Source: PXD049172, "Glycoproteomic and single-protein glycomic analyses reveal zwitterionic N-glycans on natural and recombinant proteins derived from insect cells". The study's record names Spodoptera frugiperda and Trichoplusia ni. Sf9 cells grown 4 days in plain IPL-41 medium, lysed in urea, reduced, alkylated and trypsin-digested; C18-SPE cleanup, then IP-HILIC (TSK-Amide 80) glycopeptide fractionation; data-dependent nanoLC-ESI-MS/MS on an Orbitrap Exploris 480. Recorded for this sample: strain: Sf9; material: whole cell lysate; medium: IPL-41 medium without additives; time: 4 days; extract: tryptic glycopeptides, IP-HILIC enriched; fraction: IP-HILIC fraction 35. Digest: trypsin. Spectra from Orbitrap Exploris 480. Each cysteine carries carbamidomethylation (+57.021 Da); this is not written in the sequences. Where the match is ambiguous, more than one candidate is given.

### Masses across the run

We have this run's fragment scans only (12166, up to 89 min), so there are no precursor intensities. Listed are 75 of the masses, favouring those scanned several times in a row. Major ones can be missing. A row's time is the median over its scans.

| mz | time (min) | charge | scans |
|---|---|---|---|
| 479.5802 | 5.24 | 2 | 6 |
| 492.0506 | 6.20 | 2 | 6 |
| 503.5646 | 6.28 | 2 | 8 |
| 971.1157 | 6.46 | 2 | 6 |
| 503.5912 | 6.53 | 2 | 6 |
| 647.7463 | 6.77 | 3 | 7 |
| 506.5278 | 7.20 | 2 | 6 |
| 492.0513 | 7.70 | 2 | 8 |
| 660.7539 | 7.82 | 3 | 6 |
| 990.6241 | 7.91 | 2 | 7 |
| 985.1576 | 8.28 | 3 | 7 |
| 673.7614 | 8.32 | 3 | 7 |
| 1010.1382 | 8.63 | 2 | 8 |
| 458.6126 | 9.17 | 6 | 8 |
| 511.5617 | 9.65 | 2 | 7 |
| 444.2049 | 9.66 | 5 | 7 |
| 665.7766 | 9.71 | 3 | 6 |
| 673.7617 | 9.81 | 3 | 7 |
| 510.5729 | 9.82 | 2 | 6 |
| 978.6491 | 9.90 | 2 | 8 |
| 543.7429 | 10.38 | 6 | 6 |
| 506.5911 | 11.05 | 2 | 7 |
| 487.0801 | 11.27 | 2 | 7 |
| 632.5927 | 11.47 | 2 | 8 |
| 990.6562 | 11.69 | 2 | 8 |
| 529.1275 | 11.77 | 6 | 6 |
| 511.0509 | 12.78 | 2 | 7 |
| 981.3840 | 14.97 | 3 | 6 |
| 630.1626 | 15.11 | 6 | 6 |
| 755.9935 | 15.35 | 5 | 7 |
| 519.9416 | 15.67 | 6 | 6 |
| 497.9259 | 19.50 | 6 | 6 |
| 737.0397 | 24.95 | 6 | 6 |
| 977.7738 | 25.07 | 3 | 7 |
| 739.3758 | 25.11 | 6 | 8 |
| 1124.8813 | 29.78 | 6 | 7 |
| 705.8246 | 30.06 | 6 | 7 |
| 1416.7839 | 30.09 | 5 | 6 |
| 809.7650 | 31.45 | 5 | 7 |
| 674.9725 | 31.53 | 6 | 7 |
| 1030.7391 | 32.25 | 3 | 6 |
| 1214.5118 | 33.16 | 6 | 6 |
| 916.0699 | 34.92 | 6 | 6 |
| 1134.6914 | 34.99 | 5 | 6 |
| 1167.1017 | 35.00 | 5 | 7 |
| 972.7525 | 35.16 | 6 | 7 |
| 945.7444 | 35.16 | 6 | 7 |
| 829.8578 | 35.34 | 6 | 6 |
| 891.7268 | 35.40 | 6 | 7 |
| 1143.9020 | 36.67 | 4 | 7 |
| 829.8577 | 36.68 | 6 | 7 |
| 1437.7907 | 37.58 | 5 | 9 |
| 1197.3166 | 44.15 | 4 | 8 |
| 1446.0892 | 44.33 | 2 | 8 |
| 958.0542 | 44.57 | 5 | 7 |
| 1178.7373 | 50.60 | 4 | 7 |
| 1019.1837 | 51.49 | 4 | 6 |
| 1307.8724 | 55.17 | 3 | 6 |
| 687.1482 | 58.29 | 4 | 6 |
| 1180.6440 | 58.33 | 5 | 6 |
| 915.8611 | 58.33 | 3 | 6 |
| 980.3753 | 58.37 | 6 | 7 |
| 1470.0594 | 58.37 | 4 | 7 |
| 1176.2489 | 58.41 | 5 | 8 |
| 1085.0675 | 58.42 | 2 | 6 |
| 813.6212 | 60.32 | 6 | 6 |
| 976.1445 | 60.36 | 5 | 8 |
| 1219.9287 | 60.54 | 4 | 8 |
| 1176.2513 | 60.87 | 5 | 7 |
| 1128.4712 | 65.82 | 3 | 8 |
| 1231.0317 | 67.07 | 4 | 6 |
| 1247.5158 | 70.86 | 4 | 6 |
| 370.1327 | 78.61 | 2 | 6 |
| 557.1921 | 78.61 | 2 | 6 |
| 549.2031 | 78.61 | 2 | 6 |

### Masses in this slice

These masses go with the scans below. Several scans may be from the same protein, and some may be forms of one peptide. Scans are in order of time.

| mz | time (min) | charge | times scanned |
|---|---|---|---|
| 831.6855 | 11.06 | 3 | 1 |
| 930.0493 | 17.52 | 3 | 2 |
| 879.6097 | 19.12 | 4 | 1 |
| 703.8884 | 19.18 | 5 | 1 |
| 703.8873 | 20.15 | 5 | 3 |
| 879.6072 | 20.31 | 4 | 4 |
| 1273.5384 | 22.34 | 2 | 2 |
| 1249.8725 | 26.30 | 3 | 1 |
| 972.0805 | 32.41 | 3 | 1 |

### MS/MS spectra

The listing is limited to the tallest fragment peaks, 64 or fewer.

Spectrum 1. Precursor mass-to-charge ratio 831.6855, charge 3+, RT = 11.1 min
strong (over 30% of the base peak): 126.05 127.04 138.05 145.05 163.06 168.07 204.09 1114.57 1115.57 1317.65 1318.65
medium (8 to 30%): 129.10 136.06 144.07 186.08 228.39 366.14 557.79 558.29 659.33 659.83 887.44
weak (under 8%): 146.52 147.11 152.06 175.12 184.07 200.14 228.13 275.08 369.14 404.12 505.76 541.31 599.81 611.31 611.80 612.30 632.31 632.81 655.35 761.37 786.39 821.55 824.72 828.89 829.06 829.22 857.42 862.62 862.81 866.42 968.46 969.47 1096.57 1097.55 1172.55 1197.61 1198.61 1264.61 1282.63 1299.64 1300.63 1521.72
Candidate peptides: {"NITMNHTGVK with an N-glycan of composition HexNAc2Hex6 (+1378.476 Da); the site is not settled": "probable"}
Annotated peaks: 129.10 y1-H2O; 138.05 HexNAc fragment; 144.07 HexNAc fragment; 147.11 y1; 168.07 HexNAc-2H2O; 186.08 HexNAc-H2O; 200.14 a2; 204.09 HexNAc; 228.13 b2; 366.14 HexHexNAc; 541.31 y5; 557.79 Y0 2+; 558.29 Y0 2+ 13C; 655.35 y6; 659.33 Y1 2+; 659.83 Y1 2+ 13C; 786.39 y7; 887.44 y8; 968.46 b9; 969.47 b9 13C; 1114.57 Y0; 1115.57 Y0 13C; 1317.65 Y1; 1318.65 Y1 13C

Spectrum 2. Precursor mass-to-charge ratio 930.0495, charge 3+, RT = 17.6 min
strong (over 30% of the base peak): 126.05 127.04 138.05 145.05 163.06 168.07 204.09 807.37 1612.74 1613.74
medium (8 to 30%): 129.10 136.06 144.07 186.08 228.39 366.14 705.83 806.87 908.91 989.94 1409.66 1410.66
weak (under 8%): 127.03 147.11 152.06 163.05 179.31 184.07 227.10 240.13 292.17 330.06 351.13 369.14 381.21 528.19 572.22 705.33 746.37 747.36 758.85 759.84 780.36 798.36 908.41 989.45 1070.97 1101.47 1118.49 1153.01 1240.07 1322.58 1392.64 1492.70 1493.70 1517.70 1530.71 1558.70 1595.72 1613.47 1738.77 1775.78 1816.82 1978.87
Candidate peptides: {"YKEEN(+1378.48)TTYSFK": "probable"}
Annotated peaks: 129.10 y1-H2O; 138.05 HexNAc fragment; 144.07 HexNAc fragment; 147.11 y1; 168.07 HexNAc-2H2O; 186.08 HexNAc-H2O; 204.09 HexNAc; 292.17 b2; 366.14 HexHexNAc; 381.21 y3; 528.19 Hex2HexNAc; 705.33 Y0 2+; 705.83 Y0 2+ 13C; 746.37 y6; 806.87 Y1 2+; 908.41 Y2 2+; 989.45 y8; 1101.47 y9-NH3; 1118.49 y9; 1409.66 Y0; 1410.66 Y0 13C; 1612.74 Y1; 1613.74 Y1 13C

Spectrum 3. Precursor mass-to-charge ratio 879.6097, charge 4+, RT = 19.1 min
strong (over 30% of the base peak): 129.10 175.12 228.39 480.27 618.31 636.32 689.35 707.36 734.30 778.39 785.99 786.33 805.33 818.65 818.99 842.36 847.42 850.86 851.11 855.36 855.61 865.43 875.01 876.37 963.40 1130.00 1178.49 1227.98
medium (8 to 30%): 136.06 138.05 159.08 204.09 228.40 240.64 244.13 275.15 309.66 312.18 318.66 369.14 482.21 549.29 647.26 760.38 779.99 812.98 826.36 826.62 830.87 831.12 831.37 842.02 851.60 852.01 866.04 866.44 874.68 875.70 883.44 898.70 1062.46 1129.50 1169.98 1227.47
Candidate peptides: {"KDTDGS(+79.97)RPSSALSSRS(+79.97)DDGGTTDVSAASS(+79.97)PAHR": "unlikely", "KDTDGS(+79.97)RPSS(+79.97)ALSSRSDDGGTTDVSAASS(+79.97)PAHR": "unlikely", "KDTDGS(+79.97)RPSSALSS(+79.97)RSDDGGTTDVSAASS(+79.97)PAHR": "unlikely", "KDTDGS(+79.97)RPS(+79.97)SALSSRSDDGGTTDVSAASS(+79.97)PAHR": "unlikely"}
Annotated peaks for the first candidate: 175.12 y1; 240.64 y4 2+; 244.13 b2; 275.15 y5-H3PO4 2+; 312.18 y2; 318.66 y6-H3PO4 2+; 480.27 y4; 482.21 y9 2+; 549.29 y5-H3PO4; 636.32 y6-H3PO4; 647.26 y5; 707.36 y7-H3PO4; 734.30 y6; 778.39 y8-H3PO4; 805.33 y7; 818.65 b23 3+; 818.99 b23 3+ 13C; 865.43 y9-H3PO4; 876.37 y8; 963.40 y9; 1178.49 b23-H3PO4 2+; 1227.47 b23 2+; 1227.98 b23 2+ 13C

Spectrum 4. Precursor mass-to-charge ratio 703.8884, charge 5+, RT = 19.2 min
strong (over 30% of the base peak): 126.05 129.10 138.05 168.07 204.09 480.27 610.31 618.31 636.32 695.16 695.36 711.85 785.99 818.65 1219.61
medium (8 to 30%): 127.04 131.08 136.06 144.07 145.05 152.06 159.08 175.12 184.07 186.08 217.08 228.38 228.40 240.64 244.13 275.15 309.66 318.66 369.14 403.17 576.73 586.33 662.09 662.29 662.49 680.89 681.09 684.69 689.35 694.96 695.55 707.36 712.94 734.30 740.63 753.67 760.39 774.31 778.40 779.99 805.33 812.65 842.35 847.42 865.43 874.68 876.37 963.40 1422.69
Candidate peptides: {"KDTDGSRPS(+79.97)SALSSRS(+79.97)DDGGTTDVSAASS(+79.97)PAHR": "unlikely", "KDTDGS(+79.97)RPSSALS(+79.97)SRSDDGGTTDVSAASS(+79.97)PAHR": "unlikely", "KDTDGS(+79.97)RPS(+79.97)SALSSRSDDGGTTDVSAASS(+79.97)PAHR": "unlikely", "KDTDGSRPS(+79.97)S(+79.97)ALSSRSDDGGTTDVSAASS(+79.97)PAHR": "unlikely"}
Annotated peaks for the first candidate: 175.12 y1; 240.64 y4 2+; 244.13 b2; 275.15 y5-H3PO4 2+; 318.66 y6-H3PO4 2+; 403.17 y7 2+; 480.27 y4; 636.32 y6-H3PO4; 707.36 y7-H3PO4; 712.94 b20 3+; 734.30 y6; 778.40 y8-H3PO4; 805.33 y7; 818.65 b23 3+; 865.43 y9-H3PO4; 876.37 y8; 963.40 y9

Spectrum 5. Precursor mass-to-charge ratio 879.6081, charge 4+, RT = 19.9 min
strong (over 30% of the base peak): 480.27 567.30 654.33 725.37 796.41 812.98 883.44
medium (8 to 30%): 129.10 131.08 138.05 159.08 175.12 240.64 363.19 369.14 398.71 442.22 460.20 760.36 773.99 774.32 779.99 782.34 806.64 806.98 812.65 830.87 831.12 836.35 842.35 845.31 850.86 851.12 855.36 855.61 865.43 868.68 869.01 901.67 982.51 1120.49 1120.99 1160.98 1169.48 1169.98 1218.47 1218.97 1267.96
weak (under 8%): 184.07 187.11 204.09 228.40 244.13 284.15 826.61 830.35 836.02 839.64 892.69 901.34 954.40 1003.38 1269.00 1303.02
Candidate peptides: {"KDTDGSRPS(+79.97)SALS(+79.97)SRS(+79.97)DDGGTTDVSAASSPAHR": "unlikely", "KDTDGSRPS(+79.97)S(+79.97)ALS(+79.97)SRSDDGGTTDVSAASSPAHR": "unlikely", "KDTDGSRPS(+79.97)SALS(+79.97)S(+79.97)RSDDGGTTDVSAASSPAHR": "unlikely"}
Annotated peaks for the first candidate: 131.08 SA-CO internal; 159.08 SA internal; 175.12 y1; 187.11 VS internal; 240.64 y4 2+; 244.13 b2; 284.15 y5 2+; 363.19 y7 2+; 398.71 y8 2+; 442.22 y9 2+; 460.20 b4; 480.27 y4; 567.30 y5; 654.33 y6; 725.37 y7; 760.36 b7; 796.41 y8; 845.31 b23 3+; 865.43 y9-H2O; 883.44 y9; 982.51 y10; 1218.47 b23-H3PO4 2+; 1218.97 b23-H3PO4 2+ 13C

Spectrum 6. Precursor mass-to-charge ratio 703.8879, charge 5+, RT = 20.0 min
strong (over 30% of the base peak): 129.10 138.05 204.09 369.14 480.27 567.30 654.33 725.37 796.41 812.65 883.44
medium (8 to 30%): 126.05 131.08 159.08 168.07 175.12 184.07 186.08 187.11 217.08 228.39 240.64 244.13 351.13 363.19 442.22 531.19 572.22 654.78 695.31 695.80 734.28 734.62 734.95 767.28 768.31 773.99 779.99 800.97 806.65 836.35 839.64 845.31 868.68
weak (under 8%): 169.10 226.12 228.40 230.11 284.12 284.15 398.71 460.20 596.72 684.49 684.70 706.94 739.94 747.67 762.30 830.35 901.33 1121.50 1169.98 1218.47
Candidate peptides: {"KDTDGS(+79.97)RPS(+79.97)SALS(+79.97)SRSDDGGTTDVSAASSPAHR": "unlikely", "KDTDGSRPS(+79.97)SALS(+79.97)SRS(+79.97)DDGGTTDVSAASSPAHR": "unlikely", "KDTDGSRPS(+79.97)S(+79.97)ALS(+79.97)SRSDDGGTTDVSAASSPAHR": "unlikely", "KDTDGSRPS(+79.97)SALS(+79.97)S(+79.97)RSDDGGTTDVSAASSPAHR": "unlikely"}
Annotated peaks for the first candidate: 131.08 SA-CO internal; 159.08 SA internal; 169.10 PA internal; 175.12 y1; 187.11 VS internal; 217.08 DT internal; 226.12 b2-H2O; 230.11 SAA internal; 240.64 y4 2+; 244.13 b2; 284.15 y5 2+; 363.19 y7 2+; 398.71 y8 2+; 442.22 y9 2+; 460.20 b4; 480.27 y4; 567.30 y5; 654.33 y6; 725.37 y7; 796.41 y8; 845.31 b23 3+; 883.44 y9; 1218.47 b23-H3PO4 2+

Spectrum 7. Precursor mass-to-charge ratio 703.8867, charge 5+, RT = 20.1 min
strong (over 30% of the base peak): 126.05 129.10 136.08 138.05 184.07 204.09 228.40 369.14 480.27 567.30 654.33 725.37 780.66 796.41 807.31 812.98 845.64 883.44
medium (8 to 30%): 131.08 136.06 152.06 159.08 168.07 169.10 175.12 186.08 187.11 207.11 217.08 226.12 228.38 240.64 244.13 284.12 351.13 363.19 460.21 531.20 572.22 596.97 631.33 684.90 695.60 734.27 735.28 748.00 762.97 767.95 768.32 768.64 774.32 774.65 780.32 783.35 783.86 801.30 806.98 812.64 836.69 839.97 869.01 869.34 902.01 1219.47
Candidate peptides: {"KDTDGS(+79.97)RPS(+79.97)S(+79.97)ALSSRSDDGGTTDVSAASSPAHR": "unlikely", "KDTDGS(+79.97)RPS(+79.97)SALSSRS(+79.97)DDGGTTDVSAASSPAHR": "unlikely", "KDTDGS(+79.97)RPSS(+79.97)ALS(+79.97)SRSDDGGTTDVSAASSPAHR": "unlikely", "KDTDGS(+79.97)RPSSALS(+79.97)SRS(+79.97)DDGGTTDVSAASSPAHR": "unlikely"}
Annotated peaks for the first candidate: 175.12 y1; 226.12 b2-H2O; 240.64 y4 2+; 244.13 b2; 363.19 y7 2+; 460.21 b4; 480.27 y4; 567.30 y5; 654.33 y6; 725.37 y7; 796.41 y8; 883.44 y9

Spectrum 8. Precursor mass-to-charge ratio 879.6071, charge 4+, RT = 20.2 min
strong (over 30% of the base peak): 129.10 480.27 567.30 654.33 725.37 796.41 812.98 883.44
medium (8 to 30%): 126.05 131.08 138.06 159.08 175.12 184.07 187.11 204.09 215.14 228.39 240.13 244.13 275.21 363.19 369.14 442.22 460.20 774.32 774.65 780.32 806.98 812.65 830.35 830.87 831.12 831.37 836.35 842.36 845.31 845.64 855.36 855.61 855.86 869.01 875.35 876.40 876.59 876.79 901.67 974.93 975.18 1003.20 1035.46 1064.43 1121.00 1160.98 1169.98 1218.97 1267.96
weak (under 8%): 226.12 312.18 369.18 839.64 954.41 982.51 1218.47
Candidate peptides: no peptide assigned

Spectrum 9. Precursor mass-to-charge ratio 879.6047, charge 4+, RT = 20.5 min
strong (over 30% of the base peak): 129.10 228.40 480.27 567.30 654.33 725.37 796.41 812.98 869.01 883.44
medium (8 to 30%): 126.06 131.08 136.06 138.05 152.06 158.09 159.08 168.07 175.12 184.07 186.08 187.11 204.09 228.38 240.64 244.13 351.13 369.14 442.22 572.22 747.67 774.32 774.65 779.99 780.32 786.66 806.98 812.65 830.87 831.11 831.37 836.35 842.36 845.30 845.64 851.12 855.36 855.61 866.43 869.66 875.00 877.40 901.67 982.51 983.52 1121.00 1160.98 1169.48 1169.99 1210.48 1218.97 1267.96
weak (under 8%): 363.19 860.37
Candidate peptides: no confident match

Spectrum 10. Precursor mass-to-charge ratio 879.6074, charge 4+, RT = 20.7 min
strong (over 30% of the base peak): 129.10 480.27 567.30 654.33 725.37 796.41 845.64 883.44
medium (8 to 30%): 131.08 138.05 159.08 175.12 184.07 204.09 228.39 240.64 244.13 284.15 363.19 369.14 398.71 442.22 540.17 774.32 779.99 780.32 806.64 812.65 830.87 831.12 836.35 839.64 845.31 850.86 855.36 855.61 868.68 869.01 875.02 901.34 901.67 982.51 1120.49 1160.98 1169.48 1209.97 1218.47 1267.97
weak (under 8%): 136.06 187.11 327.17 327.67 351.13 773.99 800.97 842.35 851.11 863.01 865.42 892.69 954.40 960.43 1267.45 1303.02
Candidate peptides: {"KDT(+79.97)DGSRPSSALS(+79.97)SRS(+79.97)DDGGTTDVSAASSPAHR": "unlikely", "KDT(+79.97)DGS(+79.97)RPSSALSSRS(+79.97)DDGGTTDVSAASSPAHR": "unlikely", "KDT(+79.97)DGS(+79.97)RPSS(+79.97)ALSSRSDDGGTTDVSAASSPAHR": "unlikely", "KDT(+79.97)DGSRPSSALS(+79.97)S(+79.97)RSDDGGTTDVSAASSPAHR": "unlikely"}
Annotated peaks for the first candidate: 131.08 SA-CO internal; 159.08 SA internal; 175.12 y1; 187.11 VS internal; 240.64 y4 2+; 244.13 b2; 284.15 y5 2+; 327.17 b3-H3PO4; 327.67 y6 2+; 363.19 y7 2+; 398.71 y8 2+; 442.22 y9 2+; 480.27 y4; 540.17 b4; 567.30 y5; 654.33 y6; 725.37 y7; 796.41 y8; 845.31 b23 3+; 845.64 b23 3+ 13C; 865.42 y9-H2O; 883.44 y9; 982.51 y10; 1218.47 b23-H3PO4 2+; 1267.45 b23 2+; 1267.97 b23 2+ 13C

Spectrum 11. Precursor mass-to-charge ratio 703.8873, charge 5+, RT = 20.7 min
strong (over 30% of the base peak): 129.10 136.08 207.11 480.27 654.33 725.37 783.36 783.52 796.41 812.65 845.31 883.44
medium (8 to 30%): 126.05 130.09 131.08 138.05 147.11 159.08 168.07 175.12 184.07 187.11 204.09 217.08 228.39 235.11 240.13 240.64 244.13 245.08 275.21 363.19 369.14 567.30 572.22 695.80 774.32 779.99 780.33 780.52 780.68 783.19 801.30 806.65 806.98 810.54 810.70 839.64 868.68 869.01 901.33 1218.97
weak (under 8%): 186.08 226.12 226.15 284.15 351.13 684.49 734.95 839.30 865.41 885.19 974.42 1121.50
Candidate peptides: {"KDTDGS(+79.97)RPSSALS(+79.97)SRS(+79.97)DDGGTTDVSAASSPAHR": "unlikely", "KDTDGS(+79.97)RPSS(+79.97)ALS(+79.97)SRSDDGGTTDVSAASSPAHR": "unlikely", "KDTDGS(+79.97)RPSSALS(+79.97)S(+79.97)RSDDGGTTDVSAASSPAHR": "unlikely", "KDTDGS(+79.97)RPS(+79.97)SALS(+79.97)SRSDDGGTTDVSAASSPAHR": "unlikely"}
Annotated peaks for the first candidate: 175.12 y1; 226.12 b2-H2O; 240.64 y4 2+; 244.13 b2; 284.15 y5 2+; 363.19 y7 2+; 480.27 y4; 567.30 y5; 654.33 y6; 725.37 y7; 796.41 y8; 845.31 b23 3+; 883.44 y9

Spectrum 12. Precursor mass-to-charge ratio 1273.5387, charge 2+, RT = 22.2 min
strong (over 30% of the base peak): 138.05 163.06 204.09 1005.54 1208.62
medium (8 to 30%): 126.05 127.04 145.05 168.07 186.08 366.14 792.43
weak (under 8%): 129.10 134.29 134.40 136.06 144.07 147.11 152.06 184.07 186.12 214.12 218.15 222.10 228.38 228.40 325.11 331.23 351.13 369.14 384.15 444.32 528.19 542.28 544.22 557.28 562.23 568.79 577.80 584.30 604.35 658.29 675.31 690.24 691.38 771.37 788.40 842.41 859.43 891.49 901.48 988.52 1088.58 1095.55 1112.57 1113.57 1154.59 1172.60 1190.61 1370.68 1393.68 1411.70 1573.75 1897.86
Candidate peptides: {"N(+1540.53)VTSCILAK": "probable"}
Annotated peaks: 129.10 y1-H2O; 138.05 HexNAc fragment; 144.07 HexNAc fragment; 147.11 y1; 168.07 HexNAc-2H2O; 186.08 HexNAc-H2O; 186.12 a2; 204.09 HexNAc; 214.12 b2; 218.15 y2; 331.23 y3; 366.14 HexHexNAc; 444.32 y4; 528.19 Hex2HexNAc; 544.22 b5-H2O; 562.23 b5; 604.35 y5; 658.29 b6-NH3; 675.31 b6; 691.38 y6; 771.37 b7-NH3; 788.40 b7; 792.43 y7; 842.41 b8-NH3; 859.43 b8; 891.49 y8; 1005.54 Y0; 1208.62 Y1; 1411.70 Y2; 1573.75 Y3; 1897.86 Y5

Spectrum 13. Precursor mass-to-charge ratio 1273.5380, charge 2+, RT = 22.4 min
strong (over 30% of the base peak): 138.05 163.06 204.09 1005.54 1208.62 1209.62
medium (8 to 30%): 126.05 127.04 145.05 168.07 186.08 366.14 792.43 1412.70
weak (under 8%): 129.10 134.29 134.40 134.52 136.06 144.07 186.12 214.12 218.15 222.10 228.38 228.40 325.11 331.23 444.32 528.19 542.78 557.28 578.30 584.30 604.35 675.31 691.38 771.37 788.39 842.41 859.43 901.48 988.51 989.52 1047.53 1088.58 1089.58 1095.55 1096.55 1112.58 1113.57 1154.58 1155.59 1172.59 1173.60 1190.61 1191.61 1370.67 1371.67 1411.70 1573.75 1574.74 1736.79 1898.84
Candidate peptides: {"N(+1540.53)VTSCILAK": "probable"}
Annotated peaks: 129.10 y1-H2O; 138.05 HexNAc fragment; 144.07 HexNAc fragment; 168.07 HexNAc-2H2O; 186.08 HexNAc-H2O; 186.12 a2; 204.09 HexNAc; 214.12 b2; 218.15 y2; 331.23 y3; 366.14 HexHexNAc; 444.32 y4; 528.19 Hex2HexNAc; 604.35 y5; 675.31 b6; 691.38 y6; 771.37 b7-NH3; 788.39 b7; 792.43 y7; 842.41 b8-NH3; 859.43 b8; 1005.54 Y0; 1208.62 Y1; 1209.62 Y1 13C; 1411.70 Y2; 1573.75 Y3

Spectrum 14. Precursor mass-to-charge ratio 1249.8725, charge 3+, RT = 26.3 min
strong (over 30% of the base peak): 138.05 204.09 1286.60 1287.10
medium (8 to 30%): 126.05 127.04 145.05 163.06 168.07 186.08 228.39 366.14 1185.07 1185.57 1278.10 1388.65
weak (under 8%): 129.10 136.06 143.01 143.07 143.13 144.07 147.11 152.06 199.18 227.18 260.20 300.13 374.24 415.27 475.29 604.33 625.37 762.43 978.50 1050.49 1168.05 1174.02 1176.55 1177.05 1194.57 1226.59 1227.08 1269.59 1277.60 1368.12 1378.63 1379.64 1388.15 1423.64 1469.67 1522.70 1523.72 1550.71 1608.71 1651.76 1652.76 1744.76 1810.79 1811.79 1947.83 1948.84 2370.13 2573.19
Candidate peptides: {"LINGQVHSETDNDVEN(+1378.48)ETNLK": "probable"}
Annotated peaks: 129.10 y1-H2O; 138.05 HexNAc fragment; 144.07 HexNAc fragment; 147.11 y1; 168.07 HexNAc-2H2O; 186.08 HexNAc-H2O; 199.18 a2; 204.09 HexNAc; 227.18 b2; 260.20 y2; 300.13 NGQ internal; 366.14 HexHexNAc; 374.24 y3; 475.29 y4; 604.33 y5; 625.37 b6; 762.43 b7; 978.50 b9; 1176.55 b11-H2O; 1185.07 Y0 2+; 1185.57 Y0 2+ 13C; 1194.57 b11; 1286.60 Y1 2+; 1388.15 Y2 2+; 1388.65 Y2 2+ 13C; 1423.64 b13; 1522.70 b14; 1651.76 b15; 1652.76 b15 13C; 1744.76 y15

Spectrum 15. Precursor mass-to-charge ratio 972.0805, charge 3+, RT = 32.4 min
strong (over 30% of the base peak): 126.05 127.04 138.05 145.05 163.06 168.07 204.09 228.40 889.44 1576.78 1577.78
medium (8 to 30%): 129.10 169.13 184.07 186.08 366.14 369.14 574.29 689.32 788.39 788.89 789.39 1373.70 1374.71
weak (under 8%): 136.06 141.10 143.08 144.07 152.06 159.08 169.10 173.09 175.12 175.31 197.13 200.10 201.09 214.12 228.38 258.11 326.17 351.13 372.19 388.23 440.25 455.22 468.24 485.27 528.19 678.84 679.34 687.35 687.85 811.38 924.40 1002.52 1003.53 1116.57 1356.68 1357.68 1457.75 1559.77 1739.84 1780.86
Candidate peptides: {"TGVN(+1540.53)ITVDADNVR": "probable"}
Annotated peaks: 138.05 HexNAc fragment; 144.07 HexNAc fragment; 159.08 b2; 168.07 HexNAc-2H2O; 175.12 y1; 186.08 HexNAc-H2O; 204.09 HexNAc; 214.12 VN internal; 366.14 HexHexNAc; 372.19 b4; 388.23 y3; 468.24 b5-NH3; 485.27 b5; 528.19 Hex2HexNAc; 574.29 y5; 687.35 Y0 2+; 687.85 Y0 2+ 13C; 689.32 y6; 788.39 y7; 788.89 Y1 2+; 889.44 y8; 1002.52 y9; 1003.53 y9 13C; 1116.57 y10; 1373.70 Y0; 1374.71 Y0 13C; 1576.78 Y1; 1577.78 Y1 13C

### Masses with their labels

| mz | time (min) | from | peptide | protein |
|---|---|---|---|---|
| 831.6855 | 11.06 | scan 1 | NITMNHTGVK with an N-glycan of composition HexNAc2Hex6 (+1378.476 Da) (unlocalised) | procollagen-proline 4-dioxygenase (A0A2H1V446) |
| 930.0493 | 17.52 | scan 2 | YKEEN(+1378.48)TTYSFK | procollagen-proline 4-dioxygenase (A0A2H1V446) |
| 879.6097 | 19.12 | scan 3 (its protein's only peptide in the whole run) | KDTDGS(+79.97)RPSSALSSRS(+79.97)DDGGTTDVSAASS(+79.97)PAHR (only a guess) | SFRICE_009943 (A0A2H1VFZ5), if the peptide is right (rests on one peptide) |
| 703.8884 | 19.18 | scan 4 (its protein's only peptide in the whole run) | KDTDGSRPS(+79.97)SALSSRS(+79.97)DDGGTTDVSAASS(+79.97)PAHR (only a guess) | SFRICE_009943 (A0A2H1VFZ5), if the peptide is right (rests on one peptide) |
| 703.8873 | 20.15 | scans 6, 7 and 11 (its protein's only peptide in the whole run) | KDTDGS(+79.97)RPS(+79.97)SALS(+79.97)SRSDDGGTTDVSAASSPAHR (only a guess) | SFRICE_009943 (A0A2H1VFZ5), if the peptide is right (rests on one peptide) |
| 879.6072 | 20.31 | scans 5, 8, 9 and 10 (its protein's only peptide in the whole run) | KDTDGSRPS(+79.97)SALS(+79.97)SRS(+79.97)DDGGTTDVSAASSPAHR (only a guess) | SFRICE_009943 (A0A2H1VFZ5), if the peptide is right (rests on one peptide) |
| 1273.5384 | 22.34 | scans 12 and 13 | N(+1540.53)VTSCILAK | Uncharacterized protein LOC118263291 (A0A9R0EFQ6) |
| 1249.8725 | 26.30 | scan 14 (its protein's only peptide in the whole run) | LINGQVHSETDNDVEN(+1378.48)ETNLK | non-specific serine/threonine protein kinase (A0A9R0CXI5) (rests on one peptide) |
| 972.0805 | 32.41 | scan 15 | TGVN(+1540.53)ITVDADNVR | Uncharacterized protein LOC118263291 (A0A9R0EFQ6) |

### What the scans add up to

- Scans 1 and 2: 2 peptides of procollagen-proline 4-dioxygenase (LOC118282117, A0A2H1V446). These scans cover residues 117-126 and 200-210 of its 553 residues.
- Scans 12, 13 and 15: 2 peptides of Uncharacterized protein LOC118263291 (LOC118263291, A0A9R0EFQ6). These scans cover residues 165-177 and 181-189 of its 258 residues.